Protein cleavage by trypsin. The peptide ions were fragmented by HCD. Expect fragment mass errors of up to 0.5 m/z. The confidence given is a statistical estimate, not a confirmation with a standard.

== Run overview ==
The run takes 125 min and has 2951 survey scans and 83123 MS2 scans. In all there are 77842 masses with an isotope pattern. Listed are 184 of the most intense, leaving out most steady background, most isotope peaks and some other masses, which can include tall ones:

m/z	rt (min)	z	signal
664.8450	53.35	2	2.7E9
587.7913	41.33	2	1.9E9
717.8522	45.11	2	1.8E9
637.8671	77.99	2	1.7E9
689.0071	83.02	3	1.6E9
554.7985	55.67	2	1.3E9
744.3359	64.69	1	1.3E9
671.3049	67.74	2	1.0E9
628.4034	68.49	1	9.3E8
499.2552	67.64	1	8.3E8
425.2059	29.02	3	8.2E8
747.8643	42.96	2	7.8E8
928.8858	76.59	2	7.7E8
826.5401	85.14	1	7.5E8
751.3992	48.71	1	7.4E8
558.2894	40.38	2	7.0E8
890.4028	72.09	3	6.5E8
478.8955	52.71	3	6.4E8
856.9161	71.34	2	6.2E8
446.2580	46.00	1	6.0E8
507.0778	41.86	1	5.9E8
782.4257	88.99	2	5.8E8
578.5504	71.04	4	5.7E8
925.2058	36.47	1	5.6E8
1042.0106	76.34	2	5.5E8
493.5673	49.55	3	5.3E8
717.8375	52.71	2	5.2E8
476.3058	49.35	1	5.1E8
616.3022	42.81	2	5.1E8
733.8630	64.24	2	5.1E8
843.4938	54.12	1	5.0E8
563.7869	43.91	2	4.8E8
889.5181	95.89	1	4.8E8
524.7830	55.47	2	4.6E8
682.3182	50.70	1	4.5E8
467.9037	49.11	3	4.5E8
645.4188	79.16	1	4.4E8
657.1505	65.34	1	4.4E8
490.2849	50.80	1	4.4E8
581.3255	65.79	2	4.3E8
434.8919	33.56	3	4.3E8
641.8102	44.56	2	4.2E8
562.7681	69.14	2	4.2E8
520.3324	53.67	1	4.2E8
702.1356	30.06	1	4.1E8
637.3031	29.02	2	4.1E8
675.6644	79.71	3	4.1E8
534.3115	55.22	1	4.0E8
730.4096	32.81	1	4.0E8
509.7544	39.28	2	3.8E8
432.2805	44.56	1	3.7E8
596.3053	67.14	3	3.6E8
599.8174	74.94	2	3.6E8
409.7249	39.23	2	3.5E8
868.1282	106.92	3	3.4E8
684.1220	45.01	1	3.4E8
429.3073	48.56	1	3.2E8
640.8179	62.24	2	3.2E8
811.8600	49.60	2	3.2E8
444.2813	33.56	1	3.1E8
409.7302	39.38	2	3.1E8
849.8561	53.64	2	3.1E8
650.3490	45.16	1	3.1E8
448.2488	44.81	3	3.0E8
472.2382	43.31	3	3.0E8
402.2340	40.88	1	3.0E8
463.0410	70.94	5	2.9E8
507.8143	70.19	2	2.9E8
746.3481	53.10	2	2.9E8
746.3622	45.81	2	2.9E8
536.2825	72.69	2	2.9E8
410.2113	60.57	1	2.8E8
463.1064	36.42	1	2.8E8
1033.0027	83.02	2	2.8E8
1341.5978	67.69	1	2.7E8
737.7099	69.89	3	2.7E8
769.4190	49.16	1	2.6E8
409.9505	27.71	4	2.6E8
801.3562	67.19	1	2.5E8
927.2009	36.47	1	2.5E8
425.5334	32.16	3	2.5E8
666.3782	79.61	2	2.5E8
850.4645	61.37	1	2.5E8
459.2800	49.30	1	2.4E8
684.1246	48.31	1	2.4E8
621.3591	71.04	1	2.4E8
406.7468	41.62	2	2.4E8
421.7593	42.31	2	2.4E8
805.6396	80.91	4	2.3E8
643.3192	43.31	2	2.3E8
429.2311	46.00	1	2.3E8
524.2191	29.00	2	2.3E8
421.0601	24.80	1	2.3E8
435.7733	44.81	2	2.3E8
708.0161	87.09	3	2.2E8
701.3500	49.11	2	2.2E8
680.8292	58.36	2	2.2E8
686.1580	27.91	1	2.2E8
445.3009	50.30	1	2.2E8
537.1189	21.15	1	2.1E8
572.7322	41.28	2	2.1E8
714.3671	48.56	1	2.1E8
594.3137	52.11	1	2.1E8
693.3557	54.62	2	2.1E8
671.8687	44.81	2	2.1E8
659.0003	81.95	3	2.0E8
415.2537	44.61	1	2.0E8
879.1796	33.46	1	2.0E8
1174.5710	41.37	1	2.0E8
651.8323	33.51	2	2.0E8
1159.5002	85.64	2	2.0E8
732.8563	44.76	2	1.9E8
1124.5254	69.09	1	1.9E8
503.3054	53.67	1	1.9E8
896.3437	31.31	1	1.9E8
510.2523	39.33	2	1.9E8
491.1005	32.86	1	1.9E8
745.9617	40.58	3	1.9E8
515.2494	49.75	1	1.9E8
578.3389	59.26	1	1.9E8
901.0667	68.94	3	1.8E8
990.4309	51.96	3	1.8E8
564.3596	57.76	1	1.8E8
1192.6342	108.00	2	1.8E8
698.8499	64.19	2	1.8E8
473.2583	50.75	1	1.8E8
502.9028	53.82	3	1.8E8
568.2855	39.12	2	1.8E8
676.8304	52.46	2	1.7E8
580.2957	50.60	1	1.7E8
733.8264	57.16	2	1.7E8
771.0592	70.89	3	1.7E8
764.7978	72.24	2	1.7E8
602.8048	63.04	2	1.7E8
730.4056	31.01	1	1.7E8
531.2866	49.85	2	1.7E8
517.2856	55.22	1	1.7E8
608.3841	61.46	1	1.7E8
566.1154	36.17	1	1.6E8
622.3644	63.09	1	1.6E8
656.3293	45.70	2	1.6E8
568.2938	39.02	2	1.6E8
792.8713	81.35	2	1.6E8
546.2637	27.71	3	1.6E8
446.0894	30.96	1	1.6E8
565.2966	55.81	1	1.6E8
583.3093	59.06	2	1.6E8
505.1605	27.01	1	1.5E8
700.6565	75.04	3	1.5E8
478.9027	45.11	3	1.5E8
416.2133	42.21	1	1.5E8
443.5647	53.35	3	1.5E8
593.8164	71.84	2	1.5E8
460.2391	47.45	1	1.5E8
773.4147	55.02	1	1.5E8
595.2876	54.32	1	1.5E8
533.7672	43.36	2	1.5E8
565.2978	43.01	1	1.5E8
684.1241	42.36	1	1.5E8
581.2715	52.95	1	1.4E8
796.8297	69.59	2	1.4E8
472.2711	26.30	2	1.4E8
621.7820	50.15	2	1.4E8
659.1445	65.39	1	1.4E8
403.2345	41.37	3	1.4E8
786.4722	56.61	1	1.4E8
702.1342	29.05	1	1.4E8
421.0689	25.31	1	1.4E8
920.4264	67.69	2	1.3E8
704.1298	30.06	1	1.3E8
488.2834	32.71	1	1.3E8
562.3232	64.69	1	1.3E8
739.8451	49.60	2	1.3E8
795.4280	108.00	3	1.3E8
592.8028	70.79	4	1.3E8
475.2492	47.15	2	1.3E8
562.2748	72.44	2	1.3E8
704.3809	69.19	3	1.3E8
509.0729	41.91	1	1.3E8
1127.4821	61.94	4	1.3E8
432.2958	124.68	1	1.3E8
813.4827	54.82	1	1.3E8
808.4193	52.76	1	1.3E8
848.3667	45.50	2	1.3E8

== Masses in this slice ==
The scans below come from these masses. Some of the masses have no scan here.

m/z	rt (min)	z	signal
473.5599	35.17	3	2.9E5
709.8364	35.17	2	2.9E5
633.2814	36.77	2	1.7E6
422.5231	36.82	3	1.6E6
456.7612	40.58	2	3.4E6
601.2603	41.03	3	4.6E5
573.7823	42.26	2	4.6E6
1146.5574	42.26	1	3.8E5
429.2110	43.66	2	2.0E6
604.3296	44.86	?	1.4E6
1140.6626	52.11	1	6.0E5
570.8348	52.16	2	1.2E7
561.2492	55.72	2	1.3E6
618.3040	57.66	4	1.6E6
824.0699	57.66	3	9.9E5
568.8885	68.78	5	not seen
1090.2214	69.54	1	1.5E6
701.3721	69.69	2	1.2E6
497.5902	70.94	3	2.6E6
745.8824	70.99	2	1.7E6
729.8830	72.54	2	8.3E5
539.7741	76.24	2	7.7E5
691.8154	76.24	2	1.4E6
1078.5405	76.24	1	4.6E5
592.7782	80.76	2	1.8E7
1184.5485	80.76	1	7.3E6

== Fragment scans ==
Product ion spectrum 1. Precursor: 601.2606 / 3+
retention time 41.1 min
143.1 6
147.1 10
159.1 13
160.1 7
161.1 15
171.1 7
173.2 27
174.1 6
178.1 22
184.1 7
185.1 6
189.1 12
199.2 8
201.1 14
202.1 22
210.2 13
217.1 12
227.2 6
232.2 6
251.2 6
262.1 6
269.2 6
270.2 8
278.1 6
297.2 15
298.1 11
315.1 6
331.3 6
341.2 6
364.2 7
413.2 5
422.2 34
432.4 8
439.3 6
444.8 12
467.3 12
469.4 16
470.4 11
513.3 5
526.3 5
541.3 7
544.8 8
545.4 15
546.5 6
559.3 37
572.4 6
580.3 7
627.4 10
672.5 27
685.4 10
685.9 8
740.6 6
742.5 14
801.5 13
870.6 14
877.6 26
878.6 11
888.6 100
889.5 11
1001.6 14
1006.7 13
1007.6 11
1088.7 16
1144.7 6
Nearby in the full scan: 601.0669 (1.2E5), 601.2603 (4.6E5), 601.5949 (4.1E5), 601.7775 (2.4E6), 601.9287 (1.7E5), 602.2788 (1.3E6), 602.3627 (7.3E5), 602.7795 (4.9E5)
Possible identities:
* TSEDPEHEGC[Carbamidomethyl]DLSLGR, 99%
Fragment annotation:
232.2	y2
173.2	y3^2
432.4	y4
545.4	y5
877.6	y8
439.3	y8^2
1006.7	y9
685.4	y12^2
189.1	b2
171.1	b2-18
161.1	a2
217.1	y4^2 or b4^2
546.5	y5 iso1
878.6	y8 iso1

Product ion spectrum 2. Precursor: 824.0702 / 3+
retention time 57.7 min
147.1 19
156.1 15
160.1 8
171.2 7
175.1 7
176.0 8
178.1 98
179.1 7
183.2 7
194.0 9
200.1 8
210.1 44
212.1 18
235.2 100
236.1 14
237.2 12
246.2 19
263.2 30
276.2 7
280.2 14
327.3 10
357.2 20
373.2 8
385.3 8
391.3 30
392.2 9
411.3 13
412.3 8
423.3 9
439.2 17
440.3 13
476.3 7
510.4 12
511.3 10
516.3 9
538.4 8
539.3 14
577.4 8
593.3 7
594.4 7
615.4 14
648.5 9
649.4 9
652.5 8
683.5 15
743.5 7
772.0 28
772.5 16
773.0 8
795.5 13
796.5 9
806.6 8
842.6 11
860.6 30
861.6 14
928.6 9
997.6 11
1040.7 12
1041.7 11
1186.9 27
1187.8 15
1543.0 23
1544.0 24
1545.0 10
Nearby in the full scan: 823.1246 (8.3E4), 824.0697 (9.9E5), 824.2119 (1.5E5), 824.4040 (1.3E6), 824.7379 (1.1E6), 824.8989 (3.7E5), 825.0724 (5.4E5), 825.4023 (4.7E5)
Possible identities:
* DFQVSDVHPGSDPTKPDATMVVK, 90%
Fragment annotation:
147.1	y1
246.2	y2
476.3	y4
648.5	y6
860.6	y8
1186.9	y11
1543.0	y15
772.0	y15^2
1040.7	y20^2
263.2	b2
391.3	b3
928.6	b8
327.3	y3-18
842.6	y8-18
373.2	b3-18
235.2	a2
577.4	y5 or b5
392.2	b3 iso1
861.6	y8 iso1
1187.8	y11 iso1
1544.0	y15 iso1

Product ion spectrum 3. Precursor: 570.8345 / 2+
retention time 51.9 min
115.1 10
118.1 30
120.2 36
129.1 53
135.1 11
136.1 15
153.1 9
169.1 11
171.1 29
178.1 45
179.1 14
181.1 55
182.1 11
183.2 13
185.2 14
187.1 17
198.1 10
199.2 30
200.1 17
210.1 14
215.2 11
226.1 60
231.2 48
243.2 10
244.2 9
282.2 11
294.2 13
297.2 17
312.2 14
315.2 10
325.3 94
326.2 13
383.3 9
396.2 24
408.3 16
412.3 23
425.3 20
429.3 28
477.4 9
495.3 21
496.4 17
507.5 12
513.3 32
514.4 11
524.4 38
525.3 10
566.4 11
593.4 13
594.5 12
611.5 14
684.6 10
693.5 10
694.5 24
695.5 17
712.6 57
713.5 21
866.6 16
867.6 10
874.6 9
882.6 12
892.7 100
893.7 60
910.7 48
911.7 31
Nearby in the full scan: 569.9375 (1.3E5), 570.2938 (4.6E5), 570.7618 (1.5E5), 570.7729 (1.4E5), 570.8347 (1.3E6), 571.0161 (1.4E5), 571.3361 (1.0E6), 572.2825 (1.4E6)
Possible identities:
* KAPQVSTPTLV, 99%
Fragment annotation:
118.1	y1
231.2	y2
429.3	y4
297.2	b3
425.3	b4
524.4	b5
611.5	b6
712.6	b7
910.7	b9
183.2	b2-17
408.3	b4-17
593.4	b6-18
694.5	b7-18
525.3	b5 iso1
713.5	b7 iso1
911.7	b9 iso1

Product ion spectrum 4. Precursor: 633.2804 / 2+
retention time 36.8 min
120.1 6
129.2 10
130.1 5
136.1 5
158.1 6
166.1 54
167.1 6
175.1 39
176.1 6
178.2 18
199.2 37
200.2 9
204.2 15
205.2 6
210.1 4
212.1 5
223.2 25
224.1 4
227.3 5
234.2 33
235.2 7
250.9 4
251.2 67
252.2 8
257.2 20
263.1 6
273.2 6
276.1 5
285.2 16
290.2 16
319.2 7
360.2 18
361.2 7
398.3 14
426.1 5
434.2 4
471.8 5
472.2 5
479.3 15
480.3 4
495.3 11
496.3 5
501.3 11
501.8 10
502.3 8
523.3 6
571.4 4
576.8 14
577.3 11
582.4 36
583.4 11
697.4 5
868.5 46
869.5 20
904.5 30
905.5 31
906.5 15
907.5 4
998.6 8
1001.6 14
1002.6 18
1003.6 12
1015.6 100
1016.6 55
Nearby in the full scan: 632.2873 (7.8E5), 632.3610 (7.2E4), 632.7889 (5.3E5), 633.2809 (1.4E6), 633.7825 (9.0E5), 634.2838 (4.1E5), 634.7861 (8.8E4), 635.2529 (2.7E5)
Possible identities:
* IHFGNDYEDR, 99%
Fragment annotation:
175.1	y1
290.2	y2
582.4	y4
697.4	y5
868.5	y7
1015.6	y8
576.8	y9^2
251.2	b2
398.3	b3
285.2	b5^2
158.1	y1-17
273.2	y2-17
998.6	y8-17
223.2	a2
120.1	immonium F
136.1	immonium Y
583.4	y4 iso1
869.5	y7 iso1
1016.6	y8 iso1

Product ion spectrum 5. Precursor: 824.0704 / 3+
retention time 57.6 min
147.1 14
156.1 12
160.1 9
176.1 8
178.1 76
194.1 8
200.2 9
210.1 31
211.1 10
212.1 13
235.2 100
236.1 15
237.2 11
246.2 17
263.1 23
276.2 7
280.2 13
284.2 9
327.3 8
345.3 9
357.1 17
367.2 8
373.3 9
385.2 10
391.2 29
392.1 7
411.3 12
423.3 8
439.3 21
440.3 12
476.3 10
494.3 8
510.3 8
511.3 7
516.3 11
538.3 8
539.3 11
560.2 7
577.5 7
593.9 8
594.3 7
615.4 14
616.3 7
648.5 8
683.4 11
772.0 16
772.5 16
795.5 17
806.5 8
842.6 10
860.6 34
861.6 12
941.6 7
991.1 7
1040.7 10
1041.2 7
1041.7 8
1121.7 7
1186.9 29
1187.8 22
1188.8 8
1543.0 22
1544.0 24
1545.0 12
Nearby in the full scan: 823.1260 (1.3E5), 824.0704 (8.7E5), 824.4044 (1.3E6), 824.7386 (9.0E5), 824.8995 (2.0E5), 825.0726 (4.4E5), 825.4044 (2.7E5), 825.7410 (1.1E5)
The same precursor as scan 2 and at about the same time. The peaks in common include that scan's y1, y2, y4, y6, y8, y11, y15^2 and y20^2.
Possible identities:
* DFQVSDVHPGSDPTKPDATMVVK, 99%
Fragment annotation:
147.1	y1
246.2	y2
345.3	y3
476.3	y4
577.5	y5
648.5	y6
860.6	y8
1186.9	y11
772.0	y15^2
991.1	y19^2
1040.7	y20^2
263.1	b2
391.2	b3
327.3	y3-18
842.6	y8-18
560.2	b5-17
235.2	a2
373.3	b3-18 or y7-18^2
593.9	y11^2 or y17^3
392.1	b3 iso1
861.6	y8 iso1
1187.8	y11 iso1

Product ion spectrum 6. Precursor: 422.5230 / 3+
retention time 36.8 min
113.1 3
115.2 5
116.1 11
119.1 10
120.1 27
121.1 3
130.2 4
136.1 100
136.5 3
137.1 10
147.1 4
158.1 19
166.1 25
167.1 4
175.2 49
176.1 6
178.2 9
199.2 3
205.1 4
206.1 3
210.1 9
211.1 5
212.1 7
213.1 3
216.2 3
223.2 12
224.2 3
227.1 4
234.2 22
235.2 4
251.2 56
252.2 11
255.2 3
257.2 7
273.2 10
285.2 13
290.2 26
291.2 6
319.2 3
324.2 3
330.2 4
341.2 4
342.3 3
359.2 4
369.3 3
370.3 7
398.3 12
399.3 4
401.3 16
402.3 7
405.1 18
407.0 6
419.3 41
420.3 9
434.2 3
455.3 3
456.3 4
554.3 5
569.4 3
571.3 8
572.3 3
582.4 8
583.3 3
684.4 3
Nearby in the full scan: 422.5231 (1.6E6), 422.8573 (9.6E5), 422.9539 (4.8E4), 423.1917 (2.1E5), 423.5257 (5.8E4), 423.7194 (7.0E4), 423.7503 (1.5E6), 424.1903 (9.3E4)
The same neutral mass as scan 4, at another charge and at about the same time. Shared peaks include that scan's b2, b3, b5^2, y1, y2 and y4.
Possible identities:
* IHFGNDYEDR, 99%
Fragment annotation:
175.2	y1
290.2	y2
419.3	y3
210.1	y3^2
582.4	y4
251.2	b2
398.3	b3
455.3	b4
569.4	b5
285.2	b5^2
684.4	b6
158.1	y1-17
273.2	y2-17
401.3	y3-18
223.2	a2
120.1	immonium F
136.1	immonium Y
399.3	b3 iso1
420.3	y3 iso1
583.3	y4 iso1

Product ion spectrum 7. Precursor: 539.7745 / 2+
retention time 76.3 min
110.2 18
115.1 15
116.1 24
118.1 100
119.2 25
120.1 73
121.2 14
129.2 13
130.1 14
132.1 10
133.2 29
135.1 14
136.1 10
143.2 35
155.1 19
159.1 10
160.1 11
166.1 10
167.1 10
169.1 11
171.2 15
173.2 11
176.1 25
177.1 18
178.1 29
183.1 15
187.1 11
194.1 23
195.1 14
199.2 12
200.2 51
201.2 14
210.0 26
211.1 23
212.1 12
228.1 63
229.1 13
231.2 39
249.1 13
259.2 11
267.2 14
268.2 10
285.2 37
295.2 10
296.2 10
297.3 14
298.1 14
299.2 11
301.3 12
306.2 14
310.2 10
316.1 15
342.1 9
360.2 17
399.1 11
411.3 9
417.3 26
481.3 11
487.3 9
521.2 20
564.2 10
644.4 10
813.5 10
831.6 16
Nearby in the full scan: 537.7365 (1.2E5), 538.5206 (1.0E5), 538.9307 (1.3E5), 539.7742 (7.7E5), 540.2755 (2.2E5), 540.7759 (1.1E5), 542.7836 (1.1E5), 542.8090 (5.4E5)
Possible identities:
* NLGFTEEGIV, 99%
Fragment annotation:
118.1	y1
231.2	y2
417.3	y4
228.1	b2
285.2	b3
267.2	b3-18
200.2	a2
120.1	immonium F

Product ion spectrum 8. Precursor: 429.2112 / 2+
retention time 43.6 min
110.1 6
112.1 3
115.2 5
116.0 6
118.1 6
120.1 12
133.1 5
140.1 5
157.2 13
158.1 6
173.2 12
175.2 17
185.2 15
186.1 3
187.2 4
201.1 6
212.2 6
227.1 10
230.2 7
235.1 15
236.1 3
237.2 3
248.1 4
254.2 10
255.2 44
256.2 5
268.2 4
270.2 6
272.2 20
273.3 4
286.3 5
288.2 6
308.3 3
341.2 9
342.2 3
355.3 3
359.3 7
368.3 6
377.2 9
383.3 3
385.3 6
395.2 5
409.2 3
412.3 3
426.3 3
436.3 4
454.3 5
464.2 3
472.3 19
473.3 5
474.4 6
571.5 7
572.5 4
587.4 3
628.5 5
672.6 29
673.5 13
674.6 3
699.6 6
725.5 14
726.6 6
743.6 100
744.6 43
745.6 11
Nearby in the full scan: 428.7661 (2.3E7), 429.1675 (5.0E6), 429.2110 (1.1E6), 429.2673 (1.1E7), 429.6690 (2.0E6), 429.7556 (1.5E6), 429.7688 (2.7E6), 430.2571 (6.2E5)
Possible identities:
* NDLWVNP, 45%
* GDGGGPELR, 5%
* anything else, 50%
Fragment annotation for the first candidate:
116.0	y1
743.6	y6
725.5	y6-18 or b6-17
744.6	y6 iso1

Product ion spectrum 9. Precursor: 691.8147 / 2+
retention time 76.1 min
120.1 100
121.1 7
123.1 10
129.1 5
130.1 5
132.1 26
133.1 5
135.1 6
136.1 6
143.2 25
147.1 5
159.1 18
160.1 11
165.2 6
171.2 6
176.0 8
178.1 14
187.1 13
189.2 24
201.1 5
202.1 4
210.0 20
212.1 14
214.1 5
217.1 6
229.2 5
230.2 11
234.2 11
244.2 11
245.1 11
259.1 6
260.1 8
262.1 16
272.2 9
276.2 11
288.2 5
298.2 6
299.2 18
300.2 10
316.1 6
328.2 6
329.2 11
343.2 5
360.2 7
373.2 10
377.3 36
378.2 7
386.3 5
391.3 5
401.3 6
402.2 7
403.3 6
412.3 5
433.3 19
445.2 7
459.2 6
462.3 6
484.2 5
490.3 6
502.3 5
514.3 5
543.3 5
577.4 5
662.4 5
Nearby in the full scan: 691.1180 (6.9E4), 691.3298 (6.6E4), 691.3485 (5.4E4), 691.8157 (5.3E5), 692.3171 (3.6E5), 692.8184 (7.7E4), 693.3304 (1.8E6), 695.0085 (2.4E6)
Possible identities:
* FNDLGEENFQGL, 85%
* anything else, 15%
Fragment annotation:
132.1	y1
189.2	y2
262.1	b2
377.3	b3
490.3	b4
171.2	y2-18
299.2	y3-18
244.2	b2-18
360.2	b3-17
234.2	a2
462.3	a4
378.2	b3 iso1

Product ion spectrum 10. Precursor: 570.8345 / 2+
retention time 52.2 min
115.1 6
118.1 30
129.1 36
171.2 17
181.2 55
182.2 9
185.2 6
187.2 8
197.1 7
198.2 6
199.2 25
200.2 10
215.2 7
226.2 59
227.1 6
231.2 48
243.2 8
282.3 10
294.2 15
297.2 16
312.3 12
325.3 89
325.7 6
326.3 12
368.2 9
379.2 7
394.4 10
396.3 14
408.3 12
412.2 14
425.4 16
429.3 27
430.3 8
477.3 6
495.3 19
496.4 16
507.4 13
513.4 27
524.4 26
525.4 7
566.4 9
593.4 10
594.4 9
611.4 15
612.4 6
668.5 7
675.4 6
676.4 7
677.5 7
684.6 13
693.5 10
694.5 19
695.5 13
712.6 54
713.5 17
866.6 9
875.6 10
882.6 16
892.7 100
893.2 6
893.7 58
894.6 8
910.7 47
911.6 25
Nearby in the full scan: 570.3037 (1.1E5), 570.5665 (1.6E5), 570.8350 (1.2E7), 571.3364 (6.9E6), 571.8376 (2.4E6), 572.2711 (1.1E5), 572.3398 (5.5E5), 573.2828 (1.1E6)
The same precursor as scan 3 and at about the same time. Shared peaks include scan 3's b4, b5, b6, b7, b9, y1, y2 and y4.
Possible identities:
* KAPQVSTPTLV, 99%
Fragment annotation:
118.1	y1
231.2	y2
429.3	y4
200.2	b2
297.2	b3
425.4	b4
524.4	b5
611.4	b6
712.6	b7
910.7	b9
408.3	b4-17
507.4	b5-17
593.4	b6-18
694.5	b7-18
430.3	y4 iso1
525.4	b5 iso1
612.4	b6 iso1
713.5	b7 iso1
911.6	b9 iso1

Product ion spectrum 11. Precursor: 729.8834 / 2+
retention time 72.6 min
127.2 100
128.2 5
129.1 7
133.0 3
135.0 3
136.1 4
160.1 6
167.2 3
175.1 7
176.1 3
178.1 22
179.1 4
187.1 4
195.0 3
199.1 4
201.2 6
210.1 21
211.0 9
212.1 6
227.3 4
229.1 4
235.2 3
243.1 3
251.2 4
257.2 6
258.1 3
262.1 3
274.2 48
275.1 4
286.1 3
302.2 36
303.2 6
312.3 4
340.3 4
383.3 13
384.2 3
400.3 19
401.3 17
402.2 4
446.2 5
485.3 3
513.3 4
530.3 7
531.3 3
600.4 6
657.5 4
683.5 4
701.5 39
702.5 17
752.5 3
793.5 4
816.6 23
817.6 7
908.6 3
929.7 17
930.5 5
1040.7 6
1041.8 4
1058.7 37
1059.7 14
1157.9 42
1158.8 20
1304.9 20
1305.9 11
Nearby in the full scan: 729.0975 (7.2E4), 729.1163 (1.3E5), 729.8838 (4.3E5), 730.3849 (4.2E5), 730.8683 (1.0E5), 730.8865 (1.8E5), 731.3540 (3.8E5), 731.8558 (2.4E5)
Possible identities:
* [Carbamidomethyl]-PFVELDTSLPAGR, 75%
* anything else, 25%
Fragment annotation:
175.1	y1
400.3	y4
600.4	y6
701.5	y7
816.6	y8
929.7	y9
1058.7	y10
1157.9	y11
1304.9	y12
302.2	b2
530.3	b4
683.5	y7-18
1040.7	y10-18
127.2	a1
274.2	a2
383.3	b3-18 or y4-17
531.3	b4 iso1
702.5	y7 iso1
817.6	y8 iso1
930.5	y9 iso1
1158.8	y11 iso1
1305.9	y12 iso1

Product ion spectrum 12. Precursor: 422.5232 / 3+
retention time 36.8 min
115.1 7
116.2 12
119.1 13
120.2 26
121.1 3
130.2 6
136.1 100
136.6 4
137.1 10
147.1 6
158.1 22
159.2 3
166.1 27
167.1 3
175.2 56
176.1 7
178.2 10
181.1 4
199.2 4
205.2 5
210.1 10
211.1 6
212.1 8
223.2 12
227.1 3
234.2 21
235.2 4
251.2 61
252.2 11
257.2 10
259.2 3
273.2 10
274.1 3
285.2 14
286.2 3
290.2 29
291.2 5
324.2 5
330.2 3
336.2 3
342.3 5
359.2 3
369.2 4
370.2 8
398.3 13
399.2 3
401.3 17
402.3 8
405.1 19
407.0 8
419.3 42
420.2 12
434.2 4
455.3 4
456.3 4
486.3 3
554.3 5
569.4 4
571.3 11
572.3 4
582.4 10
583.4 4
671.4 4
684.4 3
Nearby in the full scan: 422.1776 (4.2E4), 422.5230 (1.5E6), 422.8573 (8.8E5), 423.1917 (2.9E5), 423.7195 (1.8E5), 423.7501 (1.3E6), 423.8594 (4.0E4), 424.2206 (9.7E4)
The same precursor as scan 6 and at about the same time. The peaks in common include scan 6's b4, b5, b5^2, b6, y1, y2, y3 and y4.
Possible identities:
* IHFGNDYEDR, 99%
Fragment annotation:
175.2	y1
290.2	y2
419.3	y3
582.4	y4
251.2	b2
398.3	b3
455.3	b4
569.4	b5
285.2	b5^2
684.4	b6
158.1	y1-17
273.2	y2-17
401.3	y3-18
223.2	a2
120.2	immonium F
136.1	immonium Y
399.2	b3 iso1
420.2	y3 iso1
583.4	y4 iso1

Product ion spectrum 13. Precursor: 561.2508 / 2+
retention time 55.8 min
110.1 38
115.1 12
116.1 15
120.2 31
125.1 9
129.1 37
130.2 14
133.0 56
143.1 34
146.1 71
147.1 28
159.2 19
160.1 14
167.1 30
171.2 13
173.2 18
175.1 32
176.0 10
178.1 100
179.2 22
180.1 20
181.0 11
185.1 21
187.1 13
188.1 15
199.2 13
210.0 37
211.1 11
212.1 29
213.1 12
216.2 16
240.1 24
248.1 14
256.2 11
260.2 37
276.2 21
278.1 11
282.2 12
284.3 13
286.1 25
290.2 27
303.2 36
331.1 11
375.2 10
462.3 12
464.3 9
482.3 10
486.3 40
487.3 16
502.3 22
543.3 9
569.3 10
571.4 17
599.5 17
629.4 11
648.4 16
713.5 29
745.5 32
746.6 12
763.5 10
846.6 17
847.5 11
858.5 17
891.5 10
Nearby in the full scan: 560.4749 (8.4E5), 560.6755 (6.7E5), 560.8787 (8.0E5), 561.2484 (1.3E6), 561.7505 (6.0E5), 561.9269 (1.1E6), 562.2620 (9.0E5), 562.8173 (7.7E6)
Possible identities:
* DC[Carbamidomethyl]TPWSDIK, 90%
Fragment annotation:
260.2	y2
375.2	y3
462.3	y4
648.4	y5
745.5	y6
846.6	y7
276.2	b2
129.1	y1-18
248.1	a2
159.2	immonium W
746.6	y6 iso1
847.5	y7 iso1

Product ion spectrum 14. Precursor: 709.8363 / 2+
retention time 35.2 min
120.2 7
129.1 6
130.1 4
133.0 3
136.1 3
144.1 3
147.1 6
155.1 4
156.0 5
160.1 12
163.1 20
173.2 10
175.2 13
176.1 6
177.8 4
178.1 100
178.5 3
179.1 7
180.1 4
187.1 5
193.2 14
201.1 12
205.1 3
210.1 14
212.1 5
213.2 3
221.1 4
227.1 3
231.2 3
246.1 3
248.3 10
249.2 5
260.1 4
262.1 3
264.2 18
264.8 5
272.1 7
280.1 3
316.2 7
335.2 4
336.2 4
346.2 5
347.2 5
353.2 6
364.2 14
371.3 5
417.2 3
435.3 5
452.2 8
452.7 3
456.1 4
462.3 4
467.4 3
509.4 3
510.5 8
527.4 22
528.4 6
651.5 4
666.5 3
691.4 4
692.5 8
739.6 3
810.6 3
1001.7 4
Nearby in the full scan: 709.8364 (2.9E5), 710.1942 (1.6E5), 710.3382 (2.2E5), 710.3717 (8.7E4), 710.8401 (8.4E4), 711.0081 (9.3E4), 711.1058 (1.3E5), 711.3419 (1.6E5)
Possible identities:
* AEAEDFGGDPVRR, 90%
Fragment annotation:
175.2	y1
527.4	y4
201.1	b2
272.1	b3
509.4	y4-18
173.2	a2
120.2	immonium F
528.4	y4 iso1

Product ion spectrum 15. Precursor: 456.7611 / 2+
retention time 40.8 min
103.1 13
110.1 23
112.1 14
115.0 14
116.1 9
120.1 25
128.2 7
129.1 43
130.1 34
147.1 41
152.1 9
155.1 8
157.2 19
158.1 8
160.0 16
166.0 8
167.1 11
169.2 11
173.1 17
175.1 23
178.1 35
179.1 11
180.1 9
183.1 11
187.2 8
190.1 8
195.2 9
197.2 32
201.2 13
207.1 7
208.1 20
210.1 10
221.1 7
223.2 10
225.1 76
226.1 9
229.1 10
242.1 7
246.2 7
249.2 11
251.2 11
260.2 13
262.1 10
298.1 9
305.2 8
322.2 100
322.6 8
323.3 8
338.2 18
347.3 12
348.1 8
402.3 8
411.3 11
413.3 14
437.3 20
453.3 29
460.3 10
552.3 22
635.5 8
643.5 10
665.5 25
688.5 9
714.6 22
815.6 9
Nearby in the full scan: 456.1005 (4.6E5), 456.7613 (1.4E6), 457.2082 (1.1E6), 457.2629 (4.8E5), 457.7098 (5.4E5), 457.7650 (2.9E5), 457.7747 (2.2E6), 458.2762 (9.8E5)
Possible identities:
* SHIDISLK, 99%
Fragment annotation:
147.1	y1
260.2	y2
347.3	y3
460.3	y4
688.5	y6
413.3	y7^2
225.1	b2
338.2	b3
453.3	b4
129.1	y1-18
242.1	y2-18
207.1	b2-18
197.2	a2
110.1	immonium H

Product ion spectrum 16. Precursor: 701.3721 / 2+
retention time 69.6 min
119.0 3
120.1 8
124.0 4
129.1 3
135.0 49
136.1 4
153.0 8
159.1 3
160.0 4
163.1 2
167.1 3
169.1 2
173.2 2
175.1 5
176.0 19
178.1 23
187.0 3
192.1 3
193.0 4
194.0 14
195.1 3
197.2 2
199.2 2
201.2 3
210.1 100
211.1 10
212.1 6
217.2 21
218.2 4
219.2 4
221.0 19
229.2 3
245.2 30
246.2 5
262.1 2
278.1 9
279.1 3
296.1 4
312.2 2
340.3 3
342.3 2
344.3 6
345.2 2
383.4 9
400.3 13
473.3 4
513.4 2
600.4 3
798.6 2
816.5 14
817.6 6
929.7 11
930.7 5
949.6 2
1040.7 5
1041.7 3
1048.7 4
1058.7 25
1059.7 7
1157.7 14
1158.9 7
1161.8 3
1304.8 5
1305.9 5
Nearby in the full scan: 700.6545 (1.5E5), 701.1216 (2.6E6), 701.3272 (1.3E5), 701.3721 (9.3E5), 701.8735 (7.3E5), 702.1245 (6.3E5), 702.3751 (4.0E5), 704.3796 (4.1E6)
Possible identities:
* PFVELDTSLPAGR, 98%
Fragment annotation:
175.1	y1
400.3	y4
513.4	y5
600.4	y6
816.5	y8
929.7	y9
1058.7	y10
1157.7	y11
1304.8	y12
245.2	b2
344.3	b3
473.3	b4
383.4	y4-17
798.6	y8-18
1040.7	y10-18
217.2	a2
120.1	immonium F
817.6	y8 iso1
930.7	y9 iso1
1059.7	y10 iso1
1158.9	y11 iso1
1305.9	y12 iso1

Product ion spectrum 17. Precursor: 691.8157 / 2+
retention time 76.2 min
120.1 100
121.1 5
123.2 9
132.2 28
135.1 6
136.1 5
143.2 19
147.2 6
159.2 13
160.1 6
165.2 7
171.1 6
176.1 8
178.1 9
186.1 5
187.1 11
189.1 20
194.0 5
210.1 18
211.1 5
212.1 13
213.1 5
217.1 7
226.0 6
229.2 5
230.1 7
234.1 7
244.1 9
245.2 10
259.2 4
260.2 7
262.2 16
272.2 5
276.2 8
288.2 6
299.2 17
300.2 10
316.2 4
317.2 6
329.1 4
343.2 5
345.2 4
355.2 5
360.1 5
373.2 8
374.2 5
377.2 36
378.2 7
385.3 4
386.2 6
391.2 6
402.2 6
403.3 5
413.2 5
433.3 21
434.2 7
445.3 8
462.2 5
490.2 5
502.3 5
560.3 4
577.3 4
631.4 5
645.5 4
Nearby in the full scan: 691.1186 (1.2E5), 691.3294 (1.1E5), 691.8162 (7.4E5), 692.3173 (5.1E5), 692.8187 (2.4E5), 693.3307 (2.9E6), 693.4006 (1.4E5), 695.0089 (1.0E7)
Same precursor as scan 9 and at about the same time. Shared peaks include scan 9's b2, b3, b4, y1 and y2.
Possible identities:
* FNDLGEENFQGL, 99%
Fragment annotation:
132.2	y1
189.1	y2
317.2	y3
262.2	b2
377.2	b3
490.2	b4
299.2	y3-18
244.1	b2-18
245.2	b2-17
360.1	b3-17
234.1	a2
462.2	a4
378.2	b3 iso1

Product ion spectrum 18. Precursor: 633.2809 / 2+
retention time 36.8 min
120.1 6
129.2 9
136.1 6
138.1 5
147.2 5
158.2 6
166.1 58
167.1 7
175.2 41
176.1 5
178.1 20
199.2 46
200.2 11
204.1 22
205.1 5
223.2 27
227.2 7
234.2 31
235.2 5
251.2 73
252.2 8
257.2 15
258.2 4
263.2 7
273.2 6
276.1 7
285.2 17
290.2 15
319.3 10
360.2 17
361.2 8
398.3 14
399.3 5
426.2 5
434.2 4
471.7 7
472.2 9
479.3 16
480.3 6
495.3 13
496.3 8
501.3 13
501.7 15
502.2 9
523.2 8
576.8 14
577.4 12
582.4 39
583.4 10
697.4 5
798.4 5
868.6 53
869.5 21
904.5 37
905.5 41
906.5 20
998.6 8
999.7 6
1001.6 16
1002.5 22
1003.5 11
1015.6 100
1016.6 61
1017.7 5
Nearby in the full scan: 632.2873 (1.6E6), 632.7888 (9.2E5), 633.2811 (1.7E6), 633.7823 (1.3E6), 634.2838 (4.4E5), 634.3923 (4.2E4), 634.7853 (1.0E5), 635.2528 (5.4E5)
Same neutral mass as scan 6, at another charge and at about the same time. The peaks in common include scan 6's b2, b3, b5^2, y1, y2 and y4.
Possible identities:
* IHFGNDYEDR, 99%
Fragment annotation:
175.2	y1
290.2	y2
582.4	y4
697.4	y5
868.6	y7
1015.6	y8
576.8	y9^2
251.2	b2
398.3	b3
285.2	b5^2
158.2	y1-17
273.2	y2-17
223.2	a2
120.1	immonium F
136.1	immonium Y
399.3	b3 iso1
583.4	y4 iso1
869.5	y7 iso1
1016.6	y8 iso1

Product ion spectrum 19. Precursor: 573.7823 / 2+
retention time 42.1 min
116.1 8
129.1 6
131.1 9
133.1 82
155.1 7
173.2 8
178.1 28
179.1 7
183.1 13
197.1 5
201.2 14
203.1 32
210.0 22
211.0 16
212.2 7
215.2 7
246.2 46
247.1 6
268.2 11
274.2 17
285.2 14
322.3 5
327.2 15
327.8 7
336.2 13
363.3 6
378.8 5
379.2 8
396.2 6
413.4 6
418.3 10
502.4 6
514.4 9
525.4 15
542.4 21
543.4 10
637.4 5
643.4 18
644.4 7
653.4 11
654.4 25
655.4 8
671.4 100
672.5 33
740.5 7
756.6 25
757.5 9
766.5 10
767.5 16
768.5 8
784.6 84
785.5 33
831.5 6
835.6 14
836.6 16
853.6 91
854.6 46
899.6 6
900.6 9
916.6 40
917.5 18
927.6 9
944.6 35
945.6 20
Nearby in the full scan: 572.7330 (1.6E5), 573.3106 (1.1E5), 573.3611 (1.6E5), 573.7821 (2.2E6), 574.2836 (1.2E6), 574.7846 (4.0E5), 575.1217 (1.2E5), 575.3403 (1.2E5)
Possible identities:
* QRQEELC[Carbamidomethyl]LA, 99%
Fragment annotation:
203.1	y2
363.3	y3
285.2	b2
413.4	b3
542.4	b4
671.4	b5
784.6	b6
944.6	b7
268.2	b2-17
396.2	b3-17
525.4	b4-17
653.4	b5-18
654.4	b5-17
766.5	b6-18
767.5	b6-17
927.6	b7-17
514.4	a4
643.4	a5
756.6	a6
543.4	b4 iso1
655.4	b5-17 iso1
672.5	b5 iso1
768.5	b6-17 iso1
785.5	b6 iso1
945.6	b7 iso1

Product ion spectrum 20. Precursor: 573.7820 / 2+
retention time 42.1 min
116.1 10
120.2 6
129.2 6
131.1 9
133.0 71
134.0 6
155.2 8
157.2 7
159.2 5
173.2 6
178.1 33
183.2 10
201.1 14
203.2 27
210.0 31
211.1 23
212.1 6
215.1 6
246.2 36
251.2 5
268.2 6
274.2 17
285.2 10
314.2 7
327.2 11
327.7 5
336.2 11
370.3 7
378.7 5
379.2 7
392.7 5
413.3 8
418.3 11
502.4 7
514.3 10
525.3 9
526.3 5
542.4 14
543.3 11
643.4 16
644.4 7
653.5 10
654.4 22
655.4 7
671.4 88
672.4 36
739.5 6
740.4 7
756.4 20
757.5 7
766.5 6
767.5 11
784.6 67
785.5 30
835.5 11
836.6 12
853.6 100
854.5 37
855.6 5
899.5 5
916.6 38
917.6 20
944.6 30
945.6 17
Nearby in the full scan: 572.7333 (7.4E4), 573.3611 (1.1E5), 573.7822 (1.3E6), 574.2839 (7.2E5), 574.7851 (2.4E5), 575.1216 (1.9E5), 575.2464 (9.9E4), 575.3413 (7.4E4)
Same precursor as scan 19 and at about the same time. Recurring here: scan 19's b2, b3, b4, b5, b6, b7 and y2.
Possible identities:
* QRQEELC[Carbamidomethyl]LA, 99%
Fragment annotation:
203.2	y2
285.2	b2
413.3	b3
542.4	b4
671.4	b5
336.2	b5^2
784.6	b6
944.6	b7
268.2	b2-17
525.3	b4-17
653.5	b5-18
654.4	b5-17
766.5	b6-18
767.5	b6-17
514.3	a4
643.4	a5
655.4	b5-17 iso1
672.4	b5 iso1
785.5	b6 iso1
945.6	b7 iso1

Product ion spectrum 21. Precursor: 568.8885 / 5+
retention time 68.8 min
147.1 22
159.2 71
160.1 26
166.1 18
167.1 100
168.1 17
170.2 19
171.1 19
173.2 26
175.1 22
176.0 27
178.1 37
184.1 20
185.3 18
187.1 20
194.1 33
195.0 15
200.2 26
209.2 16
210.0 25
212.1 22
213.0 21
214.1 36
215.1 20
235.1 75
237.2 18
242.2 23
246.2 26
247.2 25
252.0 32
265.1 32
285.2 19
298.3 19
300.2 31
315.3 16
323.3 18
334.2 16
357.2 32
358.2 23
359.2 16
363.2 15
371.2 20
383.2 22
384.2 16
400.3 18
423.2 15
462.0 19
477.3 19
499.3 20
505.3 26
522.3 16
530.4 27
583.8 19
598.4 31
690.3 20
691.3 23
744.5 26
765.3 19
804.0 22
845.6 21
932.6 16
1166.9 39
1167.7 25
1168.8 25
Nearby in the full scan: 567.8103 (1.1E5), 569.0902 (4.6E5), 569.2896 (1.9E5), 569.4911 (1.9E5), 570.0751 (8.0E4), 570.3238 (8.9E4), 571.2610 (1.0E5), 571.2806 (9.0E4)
Possible identities:
* QMDFWKPDSVAQIKPHSTVDFHVK, 99%
Fragment annotation:
147.1	y1
246.2	y2
383.2	y3
530.4	y4
323.3	y5^2
744.5	y6
845.6	y7
932.6	y8
1166.9	y10
804.0	y14^2
598.4	y16^3
522.3	b4
242.2	b2-18
357.2	b3-18
505.3	b4-17
690.3	b5-18
691.3	b5-17
159.2	immonium W

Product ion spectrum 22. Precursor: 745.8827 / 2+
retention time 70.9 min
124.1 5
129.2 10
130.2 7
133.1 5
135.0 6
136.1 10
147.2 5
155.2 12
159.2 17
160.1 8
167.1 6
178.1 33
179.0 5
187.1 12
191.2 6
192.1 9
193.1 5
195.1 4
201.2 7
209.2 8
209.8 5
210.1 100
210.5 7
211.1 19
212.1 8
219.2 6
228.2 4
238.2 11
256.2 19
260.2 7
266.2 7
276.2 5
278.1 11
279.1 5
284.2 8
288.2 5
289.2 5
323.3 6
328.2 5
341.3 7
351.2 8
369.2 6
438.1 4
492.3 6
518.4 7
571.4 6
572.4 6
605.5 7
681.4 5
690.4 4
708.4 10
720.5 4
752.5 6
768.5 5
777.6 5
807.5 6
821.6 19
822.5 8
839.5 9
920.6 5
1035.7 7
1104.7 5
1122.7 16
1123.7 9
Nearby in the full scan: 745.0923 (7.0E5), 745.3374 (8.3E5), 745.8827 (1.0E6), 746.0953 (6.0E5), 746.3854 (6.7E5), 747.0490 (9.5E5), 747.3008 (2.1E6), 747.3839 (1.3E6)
Possible identities:
* PGTLSDLSDLHAHK, 99%
Fragment annotation:
147.2	y1
284.2	y2
492.3	y4
605.5	y5
720.5	y6
807.5	y7
920.6	y8
1035.7	y9
518.4	y9^2
1122.7	y10
155.2	b2
256.2	b3
369.2	b4
571.4	b6
129.2	y1-18
266.2	y2-18
238.2	b3-18
351.2	b4-18
438.1	b5-18
228.2	a3
341.3	a4
1123.7	y10 iso1

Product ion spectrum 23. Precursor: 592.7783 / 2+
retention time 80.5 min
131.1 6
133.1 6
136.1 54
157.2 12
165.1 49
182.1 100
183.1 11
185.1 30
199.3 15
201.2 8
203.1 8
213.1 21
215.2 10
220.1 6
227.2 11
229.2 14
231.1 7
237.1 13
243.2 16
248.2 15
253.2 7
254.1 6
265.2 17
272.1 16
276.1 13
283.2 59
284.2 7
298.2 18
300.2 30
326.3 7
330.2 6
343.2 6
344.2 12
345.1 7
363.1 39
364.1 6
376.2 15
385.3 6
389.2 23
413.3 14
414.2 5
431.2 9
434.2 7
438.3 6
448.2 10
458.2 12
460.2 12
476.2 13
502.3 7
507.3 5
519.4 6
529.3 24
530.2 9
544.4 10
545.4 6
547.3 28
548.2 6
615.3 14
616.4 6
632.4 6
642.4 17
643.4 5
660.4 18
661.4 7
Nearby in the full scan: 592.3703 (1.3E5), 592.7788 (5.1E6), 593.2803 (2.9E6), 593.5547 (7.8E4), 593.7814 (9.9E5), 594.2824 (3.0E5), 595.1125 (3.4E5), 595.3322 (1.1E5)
Possible identities:
* SC[Carbamidomethyl]DLALLETY, 99%
Fragment annotation:
182.1	y1
283.2	y2
248.2	b2
363.1	b3
476.2	b4
547.3	b5
660.4	b6
265.2	y2-18
507.3	y4-18
458.2	b4-18
529.3	b5-18
642.4	b6-18
220.1	a2
448.2	a4
632.4	a6
136.1	immonium Y
364.1	b3 iso1
530.2	b5-18 iso1
548.2	b5 iso1
643.4	b6-18 iso1
661.4	b6 iso1

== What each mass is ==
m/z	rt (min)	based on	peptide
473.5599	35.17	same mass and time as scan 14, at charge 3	AEAEDFGGDPVRR
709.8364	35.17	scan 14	AEAEDFGGDPVRR
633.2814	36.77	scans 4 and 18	IHFGNDYEDR
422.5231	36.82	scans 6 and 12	IHFGNDYEDR
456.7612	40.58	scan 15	SHIDISLK
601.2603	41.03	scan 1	TSEDPEHEGC[Carbamidomethyl]DLSLGR
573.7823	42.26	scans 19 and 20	QRQEELC[Carbamidomethyl]LA
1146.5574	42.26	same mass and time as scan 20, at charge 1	QRQEELC[Carbamidomethyl]LA
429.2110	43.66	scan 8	NDLWVNP (only a guess)
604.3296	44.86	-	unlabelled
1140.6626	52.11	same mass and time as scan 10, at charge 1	KAPQVSTPTLV
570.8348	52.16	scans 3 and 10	KAPQVSTPTLV
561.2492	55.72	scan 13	DC[Carbamidomethyl]TPWSDIK
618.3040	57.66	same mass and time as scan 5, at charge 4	DFQVSDVHPGSDPTKPDATMVVK
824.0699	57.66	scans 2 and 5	DFQVSDVHPGSDPTKPDATMVVK
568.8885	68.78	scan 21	QMDFWKPDSVAQIKPHSTVDFHVK
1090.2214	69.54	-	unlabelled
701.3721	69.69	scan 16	PFVELDTSLPAGR
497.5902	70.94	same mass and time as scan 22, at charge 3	PGTLSDLSDLHAHK
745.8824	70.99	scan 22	PGTLSDLSDLHAHK
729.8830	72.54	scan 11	[Carbamidomethyl]-PFVELDTSLPAGR (uncertain)
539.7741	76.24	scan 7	NLGFTEEGIV
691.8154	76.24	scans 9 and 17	FNDLGEENFQGL
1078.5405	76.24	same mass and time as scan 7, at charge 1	NLGFTEEGIV
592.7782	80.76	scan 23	SC[Carbamidomethyl]DLALLETY
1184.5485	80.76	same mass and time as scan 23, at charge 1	SC[Carbamidomethyl]DLALLETY